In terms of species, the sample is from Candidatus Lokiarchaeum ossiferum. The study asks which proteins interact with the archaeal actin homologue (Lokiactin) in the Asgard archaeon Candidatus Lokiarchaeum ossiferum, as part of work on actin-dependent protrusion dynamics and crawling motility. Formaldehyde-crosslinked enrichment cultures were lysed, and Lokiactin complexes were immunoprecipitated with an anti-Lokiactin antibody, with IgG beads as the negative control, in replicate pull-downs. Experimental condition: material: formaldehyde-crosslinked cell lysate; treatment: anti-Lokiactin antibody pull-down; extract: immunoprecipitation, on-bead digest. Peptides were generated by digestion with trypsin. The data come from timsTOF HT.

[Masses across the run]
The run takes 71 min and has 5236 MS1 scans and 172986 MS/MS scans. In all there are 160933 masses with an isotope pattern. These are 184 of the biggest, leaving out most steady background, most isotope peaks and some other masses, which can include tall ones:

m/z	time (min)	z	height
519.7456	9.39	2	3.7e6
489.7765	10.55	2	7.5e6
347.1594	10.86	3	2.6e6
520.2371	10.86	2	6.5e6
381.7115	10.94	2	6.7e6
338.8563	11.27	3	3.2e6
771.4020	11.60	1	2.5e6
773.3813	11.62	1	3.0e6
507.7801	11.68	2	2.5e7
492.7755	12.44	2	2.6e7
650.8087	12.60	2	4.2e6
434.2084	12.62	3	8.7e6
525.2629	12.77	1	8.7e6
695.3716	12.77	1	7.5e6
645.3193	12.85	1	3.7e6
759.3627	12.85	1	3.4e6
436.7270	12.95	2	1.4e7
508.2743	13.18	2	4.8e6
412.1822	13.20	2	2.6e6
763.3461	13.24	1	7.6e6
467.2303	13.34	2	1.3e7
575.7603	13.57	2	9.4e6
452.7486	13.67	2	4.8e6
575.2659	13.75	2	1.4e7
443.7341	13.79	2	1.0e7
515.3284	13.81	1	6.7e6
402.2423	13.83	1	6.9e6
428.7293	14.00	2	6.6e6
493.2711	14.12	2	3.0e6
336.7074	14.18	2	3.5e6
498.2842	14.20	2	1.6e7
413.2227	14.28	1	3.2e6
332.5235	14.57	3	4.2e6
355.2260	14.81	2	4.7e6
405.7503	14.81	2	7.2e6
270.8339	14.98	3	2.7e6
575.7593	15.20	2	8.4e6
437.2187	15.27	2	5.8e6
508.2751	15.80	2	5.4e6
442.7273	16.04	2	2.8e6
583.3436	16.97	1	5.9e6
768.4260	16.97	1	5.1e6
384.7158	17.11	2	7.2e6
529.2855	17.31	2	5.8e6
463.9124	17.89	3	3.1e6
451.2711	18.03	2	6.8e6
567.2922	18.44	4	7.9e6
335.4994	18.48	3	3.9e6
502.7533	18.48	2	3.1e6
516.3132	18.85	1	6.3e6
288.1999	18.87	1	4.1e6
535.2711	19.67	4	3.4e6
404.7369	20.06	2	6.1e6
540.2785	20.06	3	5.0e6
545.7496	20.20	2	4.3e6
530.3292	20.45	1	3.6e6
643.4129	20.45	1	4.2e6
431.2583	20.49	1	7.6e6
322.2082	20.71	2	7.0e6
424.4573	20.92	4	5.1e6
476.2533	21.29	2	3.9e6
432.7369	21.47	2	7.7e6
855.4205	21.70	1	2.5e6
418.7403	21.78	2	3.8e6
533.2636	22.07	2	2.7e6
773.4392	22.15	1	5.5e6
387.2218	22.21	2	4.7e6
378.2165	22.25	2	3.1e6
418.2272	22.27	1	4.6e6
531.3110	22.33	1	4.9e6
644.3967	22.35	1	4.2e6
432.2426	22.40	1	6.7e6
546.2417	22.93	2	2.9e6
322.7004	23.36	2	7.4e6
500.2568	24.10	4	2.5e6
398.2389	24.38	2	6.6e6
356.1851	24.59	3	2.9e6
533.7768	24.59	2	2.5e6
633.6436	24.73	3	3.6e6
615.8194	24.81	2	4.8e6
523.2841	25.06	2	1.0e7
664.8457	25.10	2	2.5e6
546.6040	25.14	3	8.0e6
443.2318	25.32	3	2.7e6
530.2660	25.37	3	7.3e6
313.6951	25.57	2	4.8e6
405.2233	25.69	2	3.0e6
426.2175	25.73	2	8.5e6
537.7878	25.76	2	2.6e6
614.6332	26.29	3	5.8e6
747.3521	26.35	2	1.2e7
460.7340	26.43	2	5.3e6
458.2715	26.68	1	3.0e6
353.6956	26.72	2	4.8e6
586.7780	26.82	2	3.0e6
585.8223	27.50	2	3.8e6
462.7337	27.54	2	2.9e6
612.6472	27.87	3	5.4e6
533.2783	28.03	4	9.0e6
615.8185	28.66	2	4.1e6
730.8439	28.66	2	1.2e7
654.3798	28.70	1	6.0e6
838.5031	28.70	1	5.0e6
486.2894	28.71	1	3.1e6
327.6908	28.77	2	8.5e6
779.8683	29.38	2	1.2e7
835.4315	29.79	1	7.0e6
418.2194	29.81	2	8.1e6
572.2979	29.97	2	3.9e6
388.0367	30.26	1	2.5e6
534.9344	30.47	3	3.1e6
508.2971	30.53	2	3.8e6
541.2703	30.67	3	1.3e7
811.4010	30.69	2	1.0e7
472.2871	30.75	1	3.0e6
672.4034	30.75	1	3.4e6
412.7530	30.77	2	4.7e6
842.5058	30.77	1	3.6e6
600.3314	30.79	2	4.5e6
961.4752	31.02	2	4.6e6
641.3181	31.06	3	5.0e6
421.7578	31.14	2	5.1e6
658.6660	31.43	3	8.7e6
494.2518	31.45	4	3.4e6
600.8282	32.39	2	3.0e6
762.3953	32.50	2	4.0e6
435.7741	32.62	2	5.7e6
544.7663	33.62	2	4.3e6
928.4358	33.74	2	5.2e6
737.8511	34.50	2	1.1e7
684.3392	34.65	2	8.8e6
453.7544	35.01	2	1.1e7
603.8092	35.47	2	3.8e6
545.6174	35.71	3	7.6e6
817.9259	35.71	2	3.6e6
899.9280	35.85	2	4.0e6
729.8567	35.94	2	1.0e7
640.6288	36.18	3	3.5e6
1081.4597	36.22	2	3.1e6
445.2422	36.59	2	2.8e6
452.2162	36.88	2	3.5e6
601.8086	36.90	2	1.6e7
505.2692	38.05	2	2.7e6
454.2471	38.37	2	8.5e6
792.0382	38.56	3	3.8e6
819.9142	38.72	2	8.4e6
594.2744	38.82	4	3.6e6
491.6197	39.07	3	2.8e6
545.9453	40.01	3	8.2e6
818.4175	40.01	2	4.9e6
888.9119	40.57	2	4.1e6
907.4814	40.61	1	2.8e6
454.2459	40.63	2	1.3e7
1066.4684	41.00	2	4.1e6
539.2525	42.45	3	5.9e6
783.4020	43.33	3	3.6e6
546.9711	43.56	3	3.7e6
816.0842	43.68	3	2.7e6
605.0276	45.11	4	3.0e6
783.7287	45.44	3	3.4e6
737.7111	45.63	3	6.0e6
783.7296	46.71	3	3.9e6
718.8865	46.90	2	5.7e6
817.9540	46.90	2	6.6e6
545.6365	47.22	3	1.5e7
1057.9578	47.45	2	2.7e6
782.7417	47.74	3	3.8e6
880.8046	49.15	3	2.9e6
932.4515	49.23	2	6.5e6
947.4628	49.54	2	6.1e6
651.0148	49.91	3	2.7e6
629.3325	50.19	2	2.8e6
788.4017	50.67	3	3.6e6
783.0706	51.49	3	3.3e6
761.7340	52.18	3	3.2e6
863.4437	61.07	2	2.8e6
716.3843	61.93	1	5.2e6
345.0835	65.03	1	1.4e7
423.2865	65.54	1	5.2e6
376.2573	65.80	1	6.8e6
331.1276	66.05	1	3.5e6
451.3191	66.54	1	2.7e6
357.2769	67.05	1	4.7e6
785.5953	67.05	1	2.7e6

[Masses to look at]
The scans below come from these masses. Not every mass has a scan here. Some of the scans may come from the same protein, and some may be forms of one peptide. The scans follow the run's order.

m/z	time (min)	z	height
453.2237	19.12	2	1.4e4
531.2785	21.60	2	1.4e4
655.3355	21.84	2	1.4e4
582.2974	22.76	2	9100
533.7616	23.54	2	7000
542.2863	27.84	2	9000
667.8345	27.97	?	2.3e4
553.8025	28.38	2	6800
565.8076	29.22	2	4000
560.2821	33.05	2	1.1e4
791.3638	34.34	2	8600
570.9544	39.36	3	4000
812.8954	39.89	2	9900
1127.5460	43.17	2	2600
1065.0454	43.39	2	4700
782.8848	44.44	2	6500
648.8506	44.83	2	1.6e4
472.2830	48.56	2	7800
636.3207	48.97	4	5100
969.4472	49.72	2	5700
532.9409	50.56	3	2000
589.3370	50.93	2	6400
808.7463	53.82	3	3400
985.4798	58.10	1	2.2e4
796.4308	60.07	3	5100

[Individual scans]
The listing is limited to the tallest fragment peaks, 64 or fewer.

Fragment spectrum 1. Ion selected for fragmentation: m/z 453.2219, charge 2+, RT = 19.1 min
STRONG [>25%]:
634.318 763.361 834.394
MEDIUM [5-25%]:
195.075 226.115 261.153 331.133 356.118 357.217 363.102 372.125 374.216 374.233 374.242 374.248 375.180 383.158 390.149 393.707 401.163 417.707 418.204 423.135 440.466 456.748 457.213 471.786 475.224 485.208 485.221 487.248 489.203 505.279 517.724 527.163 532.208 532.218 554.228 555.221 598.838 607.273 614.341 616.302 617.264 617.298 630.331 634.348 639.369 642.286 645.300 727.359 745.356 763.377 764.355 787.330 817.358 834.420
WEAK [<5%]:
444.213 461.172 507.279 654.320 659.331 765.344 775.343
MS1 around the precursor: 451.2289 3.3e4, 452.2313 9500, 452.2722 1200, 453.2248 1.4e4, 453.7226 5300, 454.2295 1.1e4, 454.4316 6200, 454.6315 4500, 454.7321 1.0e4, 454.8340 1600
Best hit: AAEEMINK
Confidence: confident
Source protein: Uncharacterized protein (NEF87_002057, A0ABY6HTU5)
What each peak is:
m/z 261.153: y2
m/z 374.242: y3
m/z 505.279: y4
m/z 634.318: y5
m/z 763.361: y6
m/z 834.394: y7
m/z 417.707: y7²⁺
m/z 401.163: b4
m/z 532.208: b5
m/z 645.300: b6
m/z 357.217: y3-NH3
m/z 616.302: y5-H2O
m/z 617.298: y5-NH3
m/z 745.356: y6-H2O
m/z 383.158: b4-H2O
m/z 444.213: precursor-H2O²⁺
m/z 461.172: internal AEEM

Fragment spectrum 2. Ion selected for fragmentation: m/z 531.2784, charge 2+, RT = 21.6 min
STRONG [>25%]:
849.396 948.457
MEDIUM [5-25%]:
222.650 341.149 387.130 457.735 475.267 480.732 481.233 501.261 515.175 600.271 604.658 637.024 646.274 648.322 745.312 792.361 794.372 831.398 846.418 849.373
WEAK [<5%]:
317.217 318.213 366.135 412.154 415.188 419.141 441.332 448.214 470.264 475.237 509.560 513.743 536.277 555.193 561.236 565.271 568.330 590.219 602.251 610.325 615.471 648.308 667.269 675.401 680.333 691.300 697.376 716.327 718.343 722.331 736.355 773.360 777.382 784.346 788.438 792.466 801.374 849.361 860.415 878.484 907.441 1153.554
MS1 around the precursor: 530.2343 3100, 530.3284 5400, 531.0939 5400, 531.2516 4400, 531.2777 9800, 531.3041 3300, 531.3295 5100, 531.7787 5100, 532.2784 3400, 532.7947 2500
Best hit: IVGGSSDEIGK
Confidence: confident
Source protein: UDP-N-acetyl-D-mannosamine dehydrogenase (NEF87_004315, A0ABY6HWZ4)
What each peak is:
m/z 317.217: y3
m/z 648.322: y6
m/z 792.361: y8
m/z 849.396: y9
m/z 948.457: y10
m/z 501.261: b6
m/z 831.398: y9-H2O
m/z 419.141: internal SSDE

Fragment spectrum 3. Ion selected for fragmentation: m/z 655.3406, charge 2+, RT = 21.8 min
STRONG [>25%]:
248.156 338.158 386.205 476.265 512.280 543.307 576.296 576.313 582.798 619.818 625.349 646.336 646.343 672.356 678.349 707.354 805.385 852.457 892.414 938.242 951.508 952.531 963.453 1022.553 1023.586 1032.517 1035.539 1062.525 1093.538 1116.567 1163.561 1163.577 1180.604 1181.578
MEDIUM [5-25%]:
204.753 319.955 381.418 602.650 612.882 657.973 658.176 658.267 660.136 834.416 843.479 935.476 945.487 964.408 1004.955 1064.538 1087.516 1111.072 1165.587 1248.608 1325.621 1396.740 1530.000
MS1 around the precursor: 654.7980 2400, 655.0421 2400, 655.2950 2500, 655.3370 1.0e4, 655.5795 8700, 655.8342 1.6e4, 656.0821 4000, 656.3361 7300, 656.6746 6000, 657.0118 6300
Best hit: ASEAVGRYEVTK
Confidence: confident
Source protein: Chromosome partition protein Smc (NEF87_001709, A0ABY6HS80)
What each peak is:
m/z 248.156: y2
m/z 476.265: y4
m/z 852.457: y7
m/z 951.508: y8
m/z 1022.553: y9
m/z 576.313: y10²⁺
m/z 619.818: y11²⁺
m/z 834.416: b8
m/z 963.453: b9
m/z 1062.525: b10
m/z 1163.577: b11
m/z 646.336: precursor-H2O²⁺

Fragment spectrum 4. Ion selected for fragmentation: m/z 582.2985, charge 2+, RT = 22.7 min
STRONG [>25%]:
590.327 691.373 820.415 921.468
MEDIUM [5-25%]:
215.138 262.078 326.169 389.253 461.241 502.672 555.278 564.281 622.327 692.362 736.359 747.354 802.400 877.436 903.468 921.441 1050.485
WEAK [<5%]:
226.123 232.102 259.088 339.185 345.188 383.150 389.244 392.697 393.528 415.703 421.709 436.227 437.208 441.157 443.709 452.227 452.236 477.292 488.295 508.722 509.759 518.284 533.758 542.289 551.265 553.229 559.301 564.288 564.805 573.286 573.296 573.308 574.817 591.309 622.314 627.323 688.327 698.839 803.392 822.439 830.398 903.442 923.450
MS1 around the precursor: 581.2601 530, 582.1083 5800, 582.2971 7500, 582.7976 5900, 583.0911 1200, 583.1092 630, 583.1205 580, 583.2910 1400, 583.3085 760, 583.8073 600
Best hit: EITETNSTLR
Confidence: confident
Source protein: Chromosome partition protein Smc (NEF87_001709, A0ABY6HS80)
What each peak is:
m/z 389.253: y3
m/z 590.327: y5
m/z 691.373: y6
m/z 820.415: y7
m/z 921.468: y8
m/z 461.241: y8²⁺
m/z 688.327: b6
m/z 802.400: y7-H2O
m/z 803.392: y7-NH3
m/z 903.442: y8-H2O
m/z 452.227: y8-H2O²⁺
m/z 326.169: b3-H2O
m/z 215.138: a2
m/z 573.296: precursor-H2O²⁺

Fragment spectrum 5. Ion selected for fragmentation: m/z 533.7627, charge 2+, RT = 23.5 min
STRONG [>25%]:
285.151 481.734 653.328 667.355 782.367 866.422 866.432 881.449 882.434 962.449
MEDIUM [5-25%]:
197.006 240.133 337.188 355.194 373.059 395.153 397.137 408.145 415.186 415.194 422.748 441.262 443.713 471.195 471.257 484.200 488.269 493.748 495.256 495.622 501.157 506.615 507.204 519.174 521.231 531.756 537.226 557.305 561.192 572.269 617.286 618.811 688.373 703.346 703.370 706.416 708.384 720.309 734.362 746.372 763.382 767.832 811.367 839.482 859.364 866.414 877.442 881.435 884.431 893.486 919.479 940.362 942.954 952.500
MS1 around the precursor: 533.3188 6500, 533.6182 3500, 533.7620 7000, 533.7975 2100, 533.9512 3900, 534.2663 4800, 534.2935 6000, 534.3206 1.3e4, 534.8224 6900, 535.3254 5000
Best hit: NAVESAGFGSK
Confidence: fairly confident
Source protein: Uncharacterized protein (NEF87_001858, A0ABY6HQF5)
What each peak is:
m/z 495.256: y5
m/z 653.328: y7
m/z 782.367: y8
m/z 881.435: y9
m/z 285.151: b3
m/z 572.269: b6
m/z 484.200: b5-NH3

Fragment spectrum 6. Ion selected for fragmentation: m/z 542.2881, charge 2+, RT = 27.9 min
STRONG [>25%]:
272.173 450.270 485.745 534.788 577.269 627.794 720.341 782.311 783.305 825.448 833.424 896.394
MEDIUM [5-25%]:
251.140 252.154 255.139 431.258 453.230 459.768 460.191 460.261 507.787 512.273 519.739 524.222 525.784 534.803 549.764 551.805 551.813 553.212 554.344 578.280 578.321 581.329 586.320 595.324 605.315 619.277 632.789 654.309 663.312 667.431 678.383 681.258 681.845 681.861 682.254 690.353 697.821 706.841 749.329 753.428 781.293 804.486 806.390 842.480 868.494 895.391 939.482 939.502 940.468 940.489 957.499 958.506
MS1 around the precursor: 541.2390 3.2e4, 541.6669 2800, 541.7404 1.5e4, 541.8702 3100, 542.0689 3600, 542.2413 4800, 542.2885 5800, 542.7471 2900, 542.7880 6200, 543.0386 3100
Best hit: LHLDVETEK
Confidence: confident
Source protein: Chromosome partition protein Smc (NEF87_001709, A0ABY6HS80)
What each peak is:
m/z 605.315: y5
m/z 720.341: y6
m/z 833.424: y7
m/z 485.745: y8²⁺

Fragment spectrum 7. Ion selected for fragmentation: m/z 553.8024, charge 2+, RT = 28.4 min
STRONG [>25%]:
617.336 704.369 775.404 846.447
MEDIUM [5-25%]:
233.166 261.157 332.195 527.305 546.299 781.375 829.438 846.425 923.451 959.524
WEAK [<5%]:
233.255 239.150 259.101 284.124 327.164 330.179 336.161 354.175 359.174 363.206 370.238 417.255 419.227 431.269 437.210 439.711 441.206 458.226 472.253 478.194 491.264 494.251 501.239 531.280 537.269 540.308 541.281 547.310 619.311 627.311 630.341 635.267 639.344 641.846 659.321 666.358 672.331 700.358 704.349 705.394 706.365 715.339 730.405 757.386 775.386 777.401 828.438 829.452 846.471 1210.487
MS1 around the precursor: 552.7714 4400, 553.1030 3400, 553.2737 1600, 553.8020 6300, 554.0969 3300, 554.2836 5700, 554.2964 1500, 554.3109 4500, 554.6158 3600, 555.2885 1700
Best hit: FIAASAASNVR
Confidence: confident
Source protein: Gelsolin-like domain-containing protein (NEF87_005015, A0ABY6HYW7)
What each peak is:
m/z 546.299: y5
m/z 617.336: y6
m/z 704.369: y7
m/z 775.404: y8
m/z 846.447: y9
m/z 959.524: y10
m/z 261.157: b2
m/z 332.195: b3
m/z 757.386: y8-H2O
m/z 828.438: y9-H2O
m/z 472.253: b5-H2O
m/z 233.166: a2

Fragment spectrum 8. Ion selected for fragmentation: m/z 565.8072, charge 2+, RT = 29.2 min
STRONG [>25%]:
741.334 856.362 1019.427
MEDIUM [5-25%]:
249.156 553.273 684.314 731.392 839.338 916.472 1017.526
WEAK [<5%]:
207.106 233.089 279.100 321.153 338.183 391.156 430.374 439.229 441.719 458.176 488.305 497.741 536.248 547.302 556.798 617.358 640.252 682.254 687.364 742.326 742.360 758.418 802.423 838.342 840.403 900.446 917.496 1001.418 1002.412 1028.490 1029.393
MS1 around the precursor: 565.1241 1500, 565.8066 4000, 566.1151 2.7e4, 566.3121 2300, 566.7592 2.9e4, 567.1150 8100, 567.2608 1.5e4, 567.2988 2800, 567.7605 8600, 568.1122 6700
Best hit: LTNANEDLIK
Confidence: fairly confident
Source protein: Uncharacterized protein (NEF87_004170, A0ABY6HWT9)
What each peak is:
m/z 488.305: y4
m/z 617.358: y5
m/z 731.392: y6
m/z 802.423: y7
m/z 916.472: y8
m/z 1017.526: y9
m/z 556.798: precursor-H2O²⁺
Likely co-fragmented peptide: LYDGMNTYR/2 at m/z 566.76, with y2 338.183, y3 439.229, y4 553.273, y5 684.314, y6 741.334, y7 856.362, y8 1019.427

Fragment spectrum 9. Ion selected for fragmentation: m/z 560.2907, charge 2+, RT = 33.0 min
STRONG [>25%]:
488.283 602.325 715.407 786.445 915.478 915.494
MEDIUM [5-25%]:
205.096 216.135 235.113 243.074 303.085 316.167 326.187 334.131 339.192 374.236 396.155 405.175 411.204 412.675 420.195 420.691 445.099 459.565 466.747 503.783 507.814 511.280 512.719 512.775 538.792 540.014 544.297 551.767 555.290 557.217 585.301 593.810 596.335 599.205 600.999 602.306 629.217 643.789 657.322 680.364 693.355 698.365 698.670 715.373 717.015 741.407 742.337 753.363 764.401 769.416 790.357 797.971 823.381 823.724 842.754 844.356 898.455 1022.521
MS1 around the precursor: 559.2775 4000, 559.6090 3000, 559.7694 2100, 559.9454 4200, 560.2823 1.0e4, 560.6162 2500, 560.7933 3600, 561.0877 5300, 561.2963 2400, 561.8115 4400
Best hit: GFEAINNNLK
Confidence: confident
Source protein: Protein GrpE (NEF87_004109, A0ABY6HZ34)
What each peak is:
m/z 374.236: y3
m/z 488.283: y4
m/z 602.325: y5
m/z 715.407: y6
m/z 786.445: y7
m/z 915.494: y8
m/z 205.096: b2
m/z 405.175: b4
m/z 585.301: y5-NH3
m/z 769.416: y7-NH3
m/z 898.455: y8-NH3

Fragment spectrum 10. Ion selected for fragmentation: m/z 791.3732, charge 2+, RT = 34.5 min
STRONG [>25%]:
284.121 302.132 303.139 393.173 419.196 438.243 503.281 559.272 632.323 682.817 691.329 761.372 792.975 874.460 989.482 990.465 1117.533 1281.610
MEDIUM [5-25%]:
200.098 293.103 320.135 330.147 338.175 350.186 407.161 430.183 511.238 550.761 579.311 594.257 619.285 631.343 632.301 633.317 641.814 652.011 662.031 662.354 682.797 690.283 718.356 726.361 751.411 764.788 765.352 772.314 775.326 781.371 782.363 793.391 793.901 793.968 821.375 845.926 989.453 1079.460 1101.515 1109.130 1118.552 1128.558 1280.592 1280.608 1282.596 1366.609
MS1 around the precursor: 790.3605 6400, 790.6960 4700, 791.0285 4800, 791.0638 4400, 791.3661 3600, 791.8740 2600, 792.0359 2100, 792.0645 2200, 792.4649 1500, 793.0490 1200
Best hit: AETYQDLEEENLK
Confidence: confident
Source protein: Chromosome partition protein Smc (NEF87_001709, A0ABY6HS80)
What each peak is:
m/z 503.281: y4
m/z 632.323: y5
m/z 761.372: y6
m/z 874.460: y7
m/z 989.482: y8
m/z 1117.533: y9
m/z 559.272: y9²⁺
m/z 1280.608: y10
m/z 691.329: y11²⁺
m/z 302.132: b3
m/z 821.375: b7
m/z 1079.460: b9
m/z 550.761: y9-NH3²⁺
m/z 632.301: y10-NH3²⁺
m/z 682.817: y11-NH3²⁺
m/z 284.121: b3-H2O
m/z 690.283: b6-H2O
m/z 782.363: precursor-H2O²⁺
m/z 1281.610: y10 isotope

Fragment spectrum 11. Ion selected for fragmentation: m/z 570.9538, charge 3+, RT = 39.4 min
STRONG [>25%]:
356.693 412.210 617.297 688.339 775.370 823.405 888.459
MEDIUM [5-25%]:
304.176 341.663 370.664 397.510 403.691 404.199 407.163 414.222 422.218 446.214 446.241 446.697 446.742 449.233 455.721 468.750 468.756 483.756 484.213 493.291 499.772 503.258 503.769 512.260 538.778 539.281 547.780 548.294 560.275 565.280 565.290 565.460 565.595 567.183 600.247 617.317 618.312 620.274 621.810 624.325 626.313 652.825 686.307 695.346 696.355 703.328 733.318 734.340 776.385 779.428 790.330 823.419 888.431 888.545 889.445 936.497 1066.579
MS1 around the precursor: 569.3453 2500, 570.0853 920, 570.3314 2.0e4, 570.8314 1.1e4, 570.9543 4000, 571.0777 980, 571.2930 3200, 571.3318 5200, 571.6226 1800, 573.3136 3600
Best hit: AEHLPFQLSAGEQQR
Confidence: fairly confident
Source protein: ABC transporter ATP-binding protein (NEF87_000986, A0ABY6HQ73)
What each peak is:
m/z 560.275: y4
m/z 617.297: y5
m/z 688.339: y6
m/z 775.370: y7
m/z 888.459: y8
m/z 695.346: b6
m/z 823.405: b7
m/z 412.210: b7²⁺
m/z 936.497: b8
m/z 468.750: b8²⁺
m/z 512.260: b9²⁺
m/z 547.780: b10²⁺
m/z 621.810: y11-H2O²⁺
m/z 403.691: b7-NH3²⁺
m/z 503.258: b9-H2O²⁺
m/z 538.778: b10-H2O²⁺
m/z 539.281: b10-NH3²⁺
m/z 565.280: precursor-NH3³⁺

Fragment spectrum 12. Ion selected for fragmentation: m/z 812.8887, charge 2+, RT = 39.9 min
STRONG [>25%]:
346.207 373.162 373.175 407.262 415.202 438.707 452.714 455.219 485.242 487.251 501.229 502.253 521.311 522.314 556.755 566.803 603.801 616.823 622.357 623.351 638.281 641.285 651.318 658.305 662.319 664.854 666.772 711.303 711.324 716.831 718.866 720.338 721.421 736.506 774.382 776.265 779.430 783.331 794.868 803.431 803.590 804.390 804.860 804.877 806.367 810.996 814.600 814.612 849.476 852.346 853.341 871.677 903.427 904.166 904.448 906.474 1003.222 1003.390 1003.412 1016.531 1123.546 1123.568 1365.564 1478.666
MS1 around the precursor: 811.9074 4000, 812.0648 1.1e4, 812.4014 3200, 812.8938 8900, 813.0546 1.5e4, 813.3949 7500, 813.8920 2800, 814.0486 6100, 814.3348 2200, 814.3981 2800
Best hit: SVDAENC[Carbamidomethyl]QVTNFIK
Confidence: confident
Source protein: Protein GrpE (NEF87_004109, A0ABY6HZ34)
What each peak is:
m/z 407.262: y3
m/z 521.311: y4
m/z 622.357: y5
m/z 721.421: y6
m/z 849.476: y7
m/z 1123.546: y9
m/z 662.319: y11²⁺
m/z 373.175: b4
m/z 1003.412: b9
m/z 1365.564: b12
m/z 1478.666: b13
m/z 711.324: y12-NH3²⁺

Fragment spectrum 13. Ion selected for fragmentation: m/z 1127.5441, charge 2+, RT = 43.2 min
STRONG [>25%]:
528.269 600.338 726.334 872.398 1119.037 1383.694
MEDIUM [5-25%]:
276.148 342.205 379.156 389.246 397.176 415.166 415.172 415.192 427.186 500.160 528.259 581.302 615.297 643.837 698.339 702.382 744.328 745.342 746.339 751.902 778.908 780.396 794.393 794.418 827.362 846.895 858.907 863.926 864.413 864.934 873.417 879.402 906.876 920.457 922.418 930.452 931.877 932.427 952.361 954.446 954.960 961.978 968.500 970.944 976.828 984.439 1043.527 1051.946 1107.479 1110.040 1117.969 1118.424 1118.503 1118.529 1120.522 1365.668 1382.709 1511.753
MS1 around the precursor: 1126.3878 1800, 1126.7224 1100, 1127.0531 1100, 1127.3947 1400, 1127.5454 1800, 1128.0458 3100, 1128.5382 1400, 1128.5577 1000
Best hit: DADLLSEQPNQIDNTPNLEK
Confidence: fairly confident
Source protein: Uncharacterized protein (NEF87_004170, A0ABY6HWT9)
What each peak is:
m/z 389.246: y3
m/z 600.338: y5
m/z 930.452: y8
m/z 1043.527: y9
m/z 1382.709: y12
m/z 863.926: y15²⁺
m/z 920.457: y16²⁺
m/z 528.269: b5
m/z 615.297: b6
m/z 744.328: b7
m/z 872.398: b8
m/z 1365.668: y12-NH3
m/z 968.500: y17-NH3²⁺
m/z 397.176: b4-H2O
m/z 726.334: b7-H2O
m/z 1118.529: precursor-H2O²⁺
m/z 1119.037: precursor-NH3²⁺

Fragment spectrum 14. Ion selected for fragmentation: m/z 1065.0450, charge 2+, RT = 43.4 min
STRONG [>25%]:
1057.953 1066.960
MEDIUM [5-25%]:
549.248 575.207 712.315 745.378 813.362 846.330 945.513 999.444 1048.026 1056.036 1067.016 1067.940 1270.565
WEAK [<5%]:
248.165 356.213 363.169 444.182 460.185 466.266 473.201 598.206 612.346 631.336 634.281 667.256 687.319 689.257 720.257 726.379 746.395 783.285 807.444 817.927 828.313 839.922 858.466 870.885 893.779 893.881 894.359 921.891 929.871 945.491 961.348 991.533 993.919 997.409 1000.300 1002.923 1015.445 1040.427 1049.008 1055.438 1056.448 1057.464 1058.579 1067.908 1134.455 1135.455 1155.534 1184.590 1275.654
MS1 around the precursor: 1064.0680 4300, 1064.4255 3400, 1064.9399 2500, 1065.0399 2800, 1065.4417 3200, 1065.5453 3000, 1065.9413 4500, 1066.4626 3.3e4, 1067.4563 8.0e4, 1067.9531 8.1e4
Best hit: QQILENESELSINQNELK
Confidence: fairly confident
Source protein: Chromosome partition protein Smc (NEF87_001709, A0ABY6HS80)
What each peak is:
m/z 631.336: y5
m/z 745.378: y6
m/z 858.466: y7
m/z 945.491: y8
m/z 1058.579: y9
m/z 612.346: b5
m/z 726.379: b6
m/z 1184.590: b10
m/z 466.266: b4-NH3
m/z 1056.036: precursor-H2O²⁺

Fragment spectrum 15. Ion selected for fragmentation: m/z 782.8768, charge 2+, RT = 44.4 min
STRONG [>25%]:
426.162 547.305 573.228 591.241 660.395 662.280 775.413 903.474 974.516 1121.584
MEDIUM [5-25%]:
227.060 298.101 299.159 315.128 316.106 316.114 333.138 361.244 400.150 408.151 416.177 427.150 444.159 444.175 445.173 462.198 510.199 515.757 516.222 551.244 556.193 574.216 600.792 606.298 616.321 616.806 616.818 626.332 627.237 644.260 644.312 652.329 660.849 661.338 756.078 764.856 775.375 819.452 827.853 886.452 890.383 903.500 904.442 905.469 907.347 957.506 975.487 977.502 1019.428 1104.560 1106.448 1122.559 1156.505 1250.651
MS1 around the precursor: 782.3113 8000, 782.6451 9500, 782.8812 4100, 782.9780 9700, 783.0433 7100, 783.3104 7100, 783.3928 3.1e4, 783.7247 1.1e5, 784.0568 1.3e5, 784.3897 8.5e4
Best hit: EDAQFAQDLGETLK
Confidence: confident
Source protein: GTP-binding protein (NEF87_004658, A0ABY6HXW9)
What each peak is:
m/z 361.244: y3
m/z 547.305: y5
m/z 660.395: y6
m/z 775.413: y7
m/z 903.474: y8
m/z 974.516: y9
m/z 1121.584: y10
m/z 660.849: y12²⁺
m/z 316.114: b3
m/z 444.175: b4
m/z 591.241: b5
m/z 662.280: b6
m/z 886.452: y8-NH3
m/z 957.506: y9-NH3
m/z 1104.560: y10-NH3
m/z 616.321: y11-H2O²⁺
m/z 616.806: y11-NH3²⁺
m/z 652.329: y12-NH3²⁺
m/z 298.101: b3-H2O
m/z 426.162: b4-H2O
m/z 427.150: b4-NH3
m/z 573.228: b5-H2O
m/z 574.216: b5-NH3
m/z 644.260: b6-H2O
m/z 416.177: a4
m/z 315.128: internal DAQ
m/z 462.198: internal DAQF
m/z 616.818: y11-H2O²⁺ isotope

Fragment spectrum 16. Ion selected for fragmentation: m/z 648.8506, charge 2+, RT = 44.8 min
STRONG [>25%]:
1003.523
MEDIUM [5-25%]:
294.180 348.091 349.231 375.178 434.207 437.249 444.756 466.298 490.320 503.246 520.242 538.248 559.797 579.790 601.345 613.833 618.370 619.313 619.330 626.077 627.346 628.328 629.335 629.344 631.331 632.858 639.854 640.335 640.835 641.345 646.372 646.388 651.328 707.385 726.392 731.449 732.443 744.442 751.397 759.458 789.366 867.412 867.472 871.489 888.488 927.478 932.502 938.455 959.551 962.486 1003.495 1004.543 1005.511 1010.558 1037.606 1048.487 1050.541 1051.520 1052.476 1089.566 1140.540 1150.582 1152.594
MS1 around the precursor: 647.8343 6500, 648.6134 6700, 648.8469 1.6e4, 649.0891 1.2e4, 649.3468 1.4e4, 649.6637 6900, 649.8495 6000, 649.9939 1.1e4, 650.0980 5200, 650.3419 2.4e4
Best hit: RITFQLEDFK
Confidence: confident
Source protein: Uncharacterized protein (NEF87_002057, A0ABY6HTU5)
What each peak is:
m/z 294.180: y2
m/z 538.248: y4
m/z 651.328: y5
m/z 646.372: b5
m/z 759.458: b6
m/z 888.488: b7
m/z 444.756: b7²⁺
m/z 1003.523: b8
m/z 1150.582: b9
m/z 520.242: y4-H2O
m/z 629.344: b5-NH3
m/z 618.370: a5
m/z 731.449: a6
m/z 639.854: precursor-H2O²⁺
m/z 640.335: precursor-NH3²⁺

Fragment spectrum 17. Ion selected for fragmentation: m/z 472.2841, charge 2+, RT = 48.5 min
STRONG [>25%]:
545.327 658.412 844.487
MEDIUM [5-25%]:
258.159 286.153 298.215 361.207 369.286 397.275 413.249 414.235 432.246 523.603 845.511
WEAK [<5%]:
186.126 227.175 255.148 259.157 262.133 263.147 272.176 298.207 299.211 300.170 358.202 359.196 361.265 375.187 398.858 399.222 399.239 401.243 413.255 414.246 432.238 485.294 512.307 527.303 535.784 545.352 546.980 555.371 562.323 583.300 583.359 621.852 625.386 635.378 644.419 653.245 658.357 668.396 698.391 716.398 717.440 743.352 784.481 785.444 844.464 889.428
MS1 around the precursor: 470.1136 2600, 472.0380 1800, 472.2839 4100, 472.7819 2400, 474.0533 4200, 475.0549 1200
Best hit: REILAQTL
Confidence: leaning
Source protein: Uncharacterized protein (NEF87_004858, A0ABY6HYV8), if the peptide is right
What each peak is:
m/z 361.207: y3
m/z 432.246: y4
m/z 545.327: y5
m/z 658.412: y6
m/z 286.153: b2
m/z 399.239: b3
m/z 583.359: b5
m/z 414.235: y4-H2O
m/z 258.159: a2
m/z 227.175: internal IL
m/z 298.215: internal ILA

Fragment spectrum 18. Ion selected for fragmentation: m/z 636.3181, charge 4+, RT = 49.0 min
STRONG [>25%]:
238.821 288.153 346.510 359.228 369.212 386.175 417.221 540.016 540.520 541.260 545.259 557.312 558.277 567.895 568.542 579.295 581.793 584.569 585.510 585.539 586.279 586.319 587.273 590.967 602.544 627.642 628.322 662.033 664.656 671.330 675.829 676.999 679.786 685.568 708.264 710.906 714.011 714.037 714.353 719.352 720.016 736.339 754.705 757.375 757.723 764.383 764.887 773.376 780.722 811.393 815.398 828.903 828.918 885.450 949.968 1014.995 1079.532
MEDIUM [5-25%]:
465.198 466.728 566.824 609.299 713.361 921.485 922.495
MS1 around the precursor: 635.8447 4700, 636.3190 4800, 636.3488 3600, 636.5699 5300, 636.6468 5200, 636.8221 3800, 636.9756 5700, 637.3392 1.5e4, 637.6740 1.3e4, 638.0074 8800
Best hit: VSSLQEELENNQHILNDFREK
Confidence: fairly confident
Source protein: Chromosome partition protein Smc (NEF87_001709, A0ABY6HS80)
What each peak is:
m/z 921.485: y7
m/z 586.319: y9²⁺
m/z 764.383: y12²⁺
m/z 828.903: y13²⁺
m/z 885.450: y14²⁺
m/z 949.968: y15²⁺
m/z 719.352: y17³⁺
m/z 773.376: b7
m/z 811.393: b14²⁺
m/z 369.212: b4-H2O
m/z 764.887: y12²⁺ isotope
m/z 922.495: y7 isotope

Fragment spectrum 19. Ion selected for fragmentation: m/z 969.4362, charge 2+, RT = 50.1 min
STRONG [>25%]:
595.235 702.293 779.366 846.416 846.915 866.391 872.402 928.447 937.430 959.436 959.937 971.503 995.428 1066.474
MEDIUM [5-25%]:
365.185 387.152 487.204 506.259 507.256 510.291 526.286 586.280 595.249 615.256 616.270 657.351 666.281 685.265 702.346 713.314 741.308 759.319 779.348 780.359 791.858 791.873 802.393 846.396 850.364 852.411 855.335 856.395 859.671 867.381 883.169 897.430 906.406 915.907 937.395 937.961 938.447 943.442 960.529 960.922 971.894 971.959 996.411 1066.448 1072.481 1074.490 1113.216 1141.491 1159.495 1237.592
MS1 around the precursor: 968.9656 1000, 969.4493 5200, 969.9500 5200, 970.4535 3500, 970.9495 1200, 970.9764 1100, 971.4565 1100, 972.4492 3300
Best hit: DLEEQSGIAESLADDMSK
Confidence: confident
Source protein: Chromosome partition protein Smc (NEF87_001709, A0ABY6HS80)
What each peak is:
m/z 365.185: y3
m/z 595.235: y5
m/z 666.281: y6
m/z 779.366: y7
m/z 866.391: y8
m/z 995.428: y9
m/z 1066.474: y10
m/z 487.204: b4
m/z 615.256: b5
m/z 702.293: b6
m/z 759.319: b7
m/z 872.402: b8
m/z 943.442: b9
m/z 1072.481: b10
m/z 1159.495: b11
m/z 685.265: b6-NH3
m/z 741.308: b7-H2O
m/z 1141.491: b11-H2O
m/z 960.922: precursor-NH3²⁺
m/z 387.152: internal EEQ

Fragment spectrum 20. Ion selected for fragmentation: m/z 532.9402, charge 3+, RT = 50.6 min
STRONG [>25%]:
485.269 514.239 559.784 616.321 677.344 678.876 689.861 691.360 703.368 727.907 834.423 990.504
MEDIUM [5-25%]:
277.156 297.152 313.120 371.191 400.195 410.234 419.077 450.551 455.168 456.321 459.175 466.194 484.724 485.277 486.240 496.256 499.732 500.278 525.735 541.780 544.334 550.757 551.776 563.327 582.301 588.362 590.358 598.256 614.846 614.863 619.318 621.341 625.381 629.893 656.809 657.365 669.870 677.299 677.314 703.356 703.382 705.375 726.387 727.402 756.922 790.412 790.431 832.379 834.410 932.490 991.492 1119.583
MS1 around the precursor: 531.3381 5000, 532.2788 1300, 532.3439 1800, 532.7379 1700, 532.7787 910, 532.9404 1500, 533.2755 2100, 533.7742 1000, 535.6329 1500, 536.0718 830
Best hit: FAFLQAELENMRK
Confidence: confident
Source protein: Protein GrpE (NEF87_004109, A0ABY6HZ34)
What each peak is:
m/z 677.344: y5
m/z 790.431: y6
m/z 990.504: y8
m/z 559.784: y9²⁺
m/z 616.321: y10²⁺
m/z 689.861: y11²⁺

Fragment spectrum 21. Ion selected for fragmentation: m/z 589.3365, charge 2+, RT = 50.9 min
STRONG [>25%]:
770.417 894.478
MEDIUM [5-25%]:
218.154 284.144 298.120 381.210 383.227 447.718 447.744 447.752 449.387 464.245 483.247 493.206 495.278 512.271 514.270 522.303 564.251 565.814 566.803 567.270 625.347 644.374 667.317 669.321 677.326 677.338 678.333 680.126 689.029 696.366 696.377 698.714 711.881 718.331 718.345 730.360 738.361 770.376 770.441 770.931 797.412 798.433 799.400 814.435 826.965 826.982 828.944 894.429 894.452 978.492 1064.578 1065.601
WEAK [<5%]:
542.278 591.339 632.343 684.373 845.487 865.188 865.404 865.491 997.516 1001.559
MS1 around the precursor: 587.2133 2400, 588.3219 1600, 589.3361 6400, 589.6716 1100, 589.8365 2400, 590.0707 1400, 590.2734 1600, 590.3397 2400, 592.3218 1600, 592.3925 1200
Best hit: IGLPTALMYAK
Confidence: confident
Source protein: UDP-N-acetyl-D-mannosamine dehydrogenase (NEF87_004315, A0ABY6HWZ4)
What each peak is:
m/z 218.154: y2
m/z 381.210: y3
m/z 625.347: y5
m/z 696.377: y6
m/z 797.412: y7
m/z 894.478: y8
m/z 447.744: y8²⁺
m/z 1064.578: y10
m/z 495.278: y9-H2O²⁺
m/z 383.227: internal LPTA
m/z 514.270: internal PTALM
m/z 677.338: internal PTALMY

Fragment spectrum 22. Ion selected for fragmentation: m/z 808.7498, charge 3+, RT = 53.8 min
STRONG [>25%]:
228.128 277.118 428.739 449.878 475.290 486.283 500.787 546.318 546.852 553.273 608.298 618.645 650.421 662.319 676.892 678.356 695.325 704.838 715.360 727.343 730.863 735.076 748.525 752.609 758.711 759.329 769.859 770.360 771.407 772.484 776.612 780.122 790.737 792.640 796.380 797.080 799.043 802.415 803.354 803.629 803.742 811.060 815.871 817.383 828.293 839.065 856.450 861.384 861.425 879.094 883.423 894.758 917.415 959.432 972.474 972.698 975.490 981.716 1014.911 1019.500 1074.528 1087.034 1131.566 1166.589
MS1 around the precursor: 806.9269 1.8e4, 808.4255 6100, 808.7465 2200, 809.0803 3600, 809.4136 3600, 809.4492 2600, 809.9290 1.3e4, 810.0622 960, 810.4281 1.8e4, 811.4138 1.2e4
Best hit: LRETINEYFEENNLLAQSIK
Confidence: fairly confident
Source protein: Uncharacterized protein (NEF87_004170, A0ABY6HWT9)
What each peak is:
m/z 475.290: y4
m/z 546.318: y5
m/z 772.484: y7
m/z 500.787: y9²⁺
m/z 856.450: b7
m/z 1019.500: b8
m/z 1166.589: b9
m/z 769.859: b12²⁺
m/z 883.423: b14²⁺
m/z 975.490: b16²⁺
m/z 1074.528: b18-NH3²⁺
m/z 770.360: b12²⁺ isotope

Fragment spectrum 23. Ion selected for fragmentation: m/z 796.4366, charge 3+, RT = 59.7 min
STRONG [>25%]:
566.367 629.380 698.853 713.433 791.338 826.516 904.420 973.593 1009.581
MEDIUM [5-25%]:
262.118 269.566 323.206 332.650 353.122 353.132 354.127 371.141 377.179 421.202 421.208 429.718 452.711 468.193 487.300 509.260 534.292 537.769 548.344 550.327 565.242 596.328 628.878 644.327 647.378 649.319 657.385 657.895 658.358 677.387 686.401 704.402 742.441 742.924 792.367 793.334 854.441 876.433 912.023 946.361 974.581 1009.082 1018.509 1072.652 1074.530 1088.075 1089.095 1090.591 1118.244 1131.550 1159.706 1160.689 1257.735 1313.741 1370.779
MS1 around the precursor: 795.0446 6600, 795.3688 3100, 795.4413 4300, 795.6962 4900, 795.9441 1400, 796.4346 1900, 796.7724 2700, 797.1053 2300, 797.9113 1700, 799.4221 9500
Best hit: GGYQVNGIDINLELIEDLKLK[Carbamyl]
Confidence: doubtful
Source protein: UDP-N-acetyl-D-mannosamine dehydrogenase (NEF87_004315, A0ABY6HWZ4), if the peptide is right
What each peak is:
m/z 628.878: y10²⁺
m/z 1370.779: y11
m/z 742.441: y12²⁺
m/z 904.420: b9
m/z 1131.550: b11
m/z 677.387: y11-NH3²⁺
m/z 1090.591: b20-H2O²⁺

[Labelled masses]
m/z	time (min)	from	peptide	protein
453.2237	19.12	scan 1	AAEEMINK	Uncharacterized protein (A0ABY6HTU5)
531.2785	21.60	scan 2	IVGGSSDEIGK	UDP-N-acetyl-D-mannosamine dehydrogenase (A0ABY6HWZ4)
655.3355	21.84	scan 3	ASEAVGRYEVTK	Chromosome partition protein Smc (A0ABY6HS80)
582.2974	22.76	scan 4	EITETNSTLR	Chromosome partition protein Smc (A0ABY6HS80)
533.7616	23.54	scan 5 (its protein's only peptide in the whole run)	NAVESAGFGSK	Uncharacterized protein (A0ABY6HQF5) (rests on one peptide)
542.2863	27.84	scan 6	LHLDVETEK	Chromosome partition protein Smc (A0ABY6HS80)
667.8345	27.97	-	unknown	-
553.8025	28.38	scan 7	FIAASAASNVR	Gelsolin-like domain-containing protein (A0ABY6HYW7)
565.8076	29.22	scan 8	LTNANEDLIK	Uncharacterized protein (A0ABY6HWT9)
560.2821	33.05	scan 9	GFEAINNNLK	Protein GrpE (A0ABY6HZ34)
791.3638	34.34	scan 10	AETYQDLEEENLK	Chromosome partition protein Smc (A0ABY6HS80)
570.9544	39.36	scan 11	AEHLPFQLSAGEQQR	ABC transporter ATP-binding protein (A0ABY6HQ73)
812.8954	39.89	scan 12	SVDAENC[Carbamidomethyl]QVTNFIK	Protein GrpE (A0ABY6HZ34)
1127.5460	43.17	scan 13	DADLLSEQPNQIDNTPNLEK	Uncharacterized protein (A0ABY6HWT9)
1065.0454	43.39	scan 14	QQILENESELSINQNELK	Chromosome partition protein Smc (A0ABY6HS80)
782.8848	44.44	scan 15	EDAQFAQDLGETLK	GTP-binding protein (A0ABY6HXW9)
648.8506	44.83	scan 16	RITFQLEDFK	Uncharacterized protein (A0ABY6HTU5)
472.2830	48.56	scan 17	REILAQTL (uncertain)	Uncharacterized protein (A0ABY6HYV8), if the peptide is right
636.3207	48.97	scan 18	VSSLQEELENNQHILNDFREK	Chromosome partition protein Smc (A0ABY6HS80)
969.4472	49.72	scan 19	DLEEQSGIAESLADDMSK	Chromosome partition protein Smc (A0ABY6HS80)
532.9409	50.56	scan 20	FAFLQAELENMRK	Protein GrpE (A0ABY6HZ34)
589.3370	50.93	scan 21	IGLPTALMYAK	UDP-N-acetyl-D-mannosamine dehydrogenase (A0ABY6HWZ4)
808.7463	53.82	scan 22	LRETINEYFEENNLLAQSIK	Uncharacterized protein (A0ABY6HWT9)
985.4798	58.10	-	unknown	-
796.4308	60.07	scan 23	GGYQVNGIDINLELIEDLKLK[Carbamyl] (only a guess)	UDP-N-acetyl-D-mannosamine dehydrogenase (A0ABY6HWZ4), if the peptide is right

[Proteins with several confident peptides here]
- Scans 1 and 16: 2 peptides of Uncharacterized protein (NEF87_002057, A0ABY6HTU5). These scans cover residues 45-52 and 67-76 of its 76 residues.
- Scans 2 and 21: 2 peptides of UDP-N-acetyl-D-mannosamine dehydrogenase (NEF87_004315, A0ABY6HWZ4). These scans cover residues 25-35 and 185-195 of its 451 residues. Scan 23 may belong here too.
- Scans 3, 4, 6, 10, 14, 18 and 19: 7 peptides of Chromosome partition protein Smc (NEF87_001709, A0ABY6HS80). These scans cover residues 111-138, 144-177, 338-346, 488-499 and 581-598 of its 634 residues.
- Scans 8, 13 and 22: 3 peptides of Uncharacterized protein (NEF87_004170, A0ABY6HWT9). These scans cover residues 308-327, 409-418 and 444-463 of its 557 residues.
- Scans 9, 12 and 20: 3 peptides of Protein GrpE (NEF87_004109, A0ABY6HZ34). These scans cover residues 93-105 and 146-169 of its 278 residues.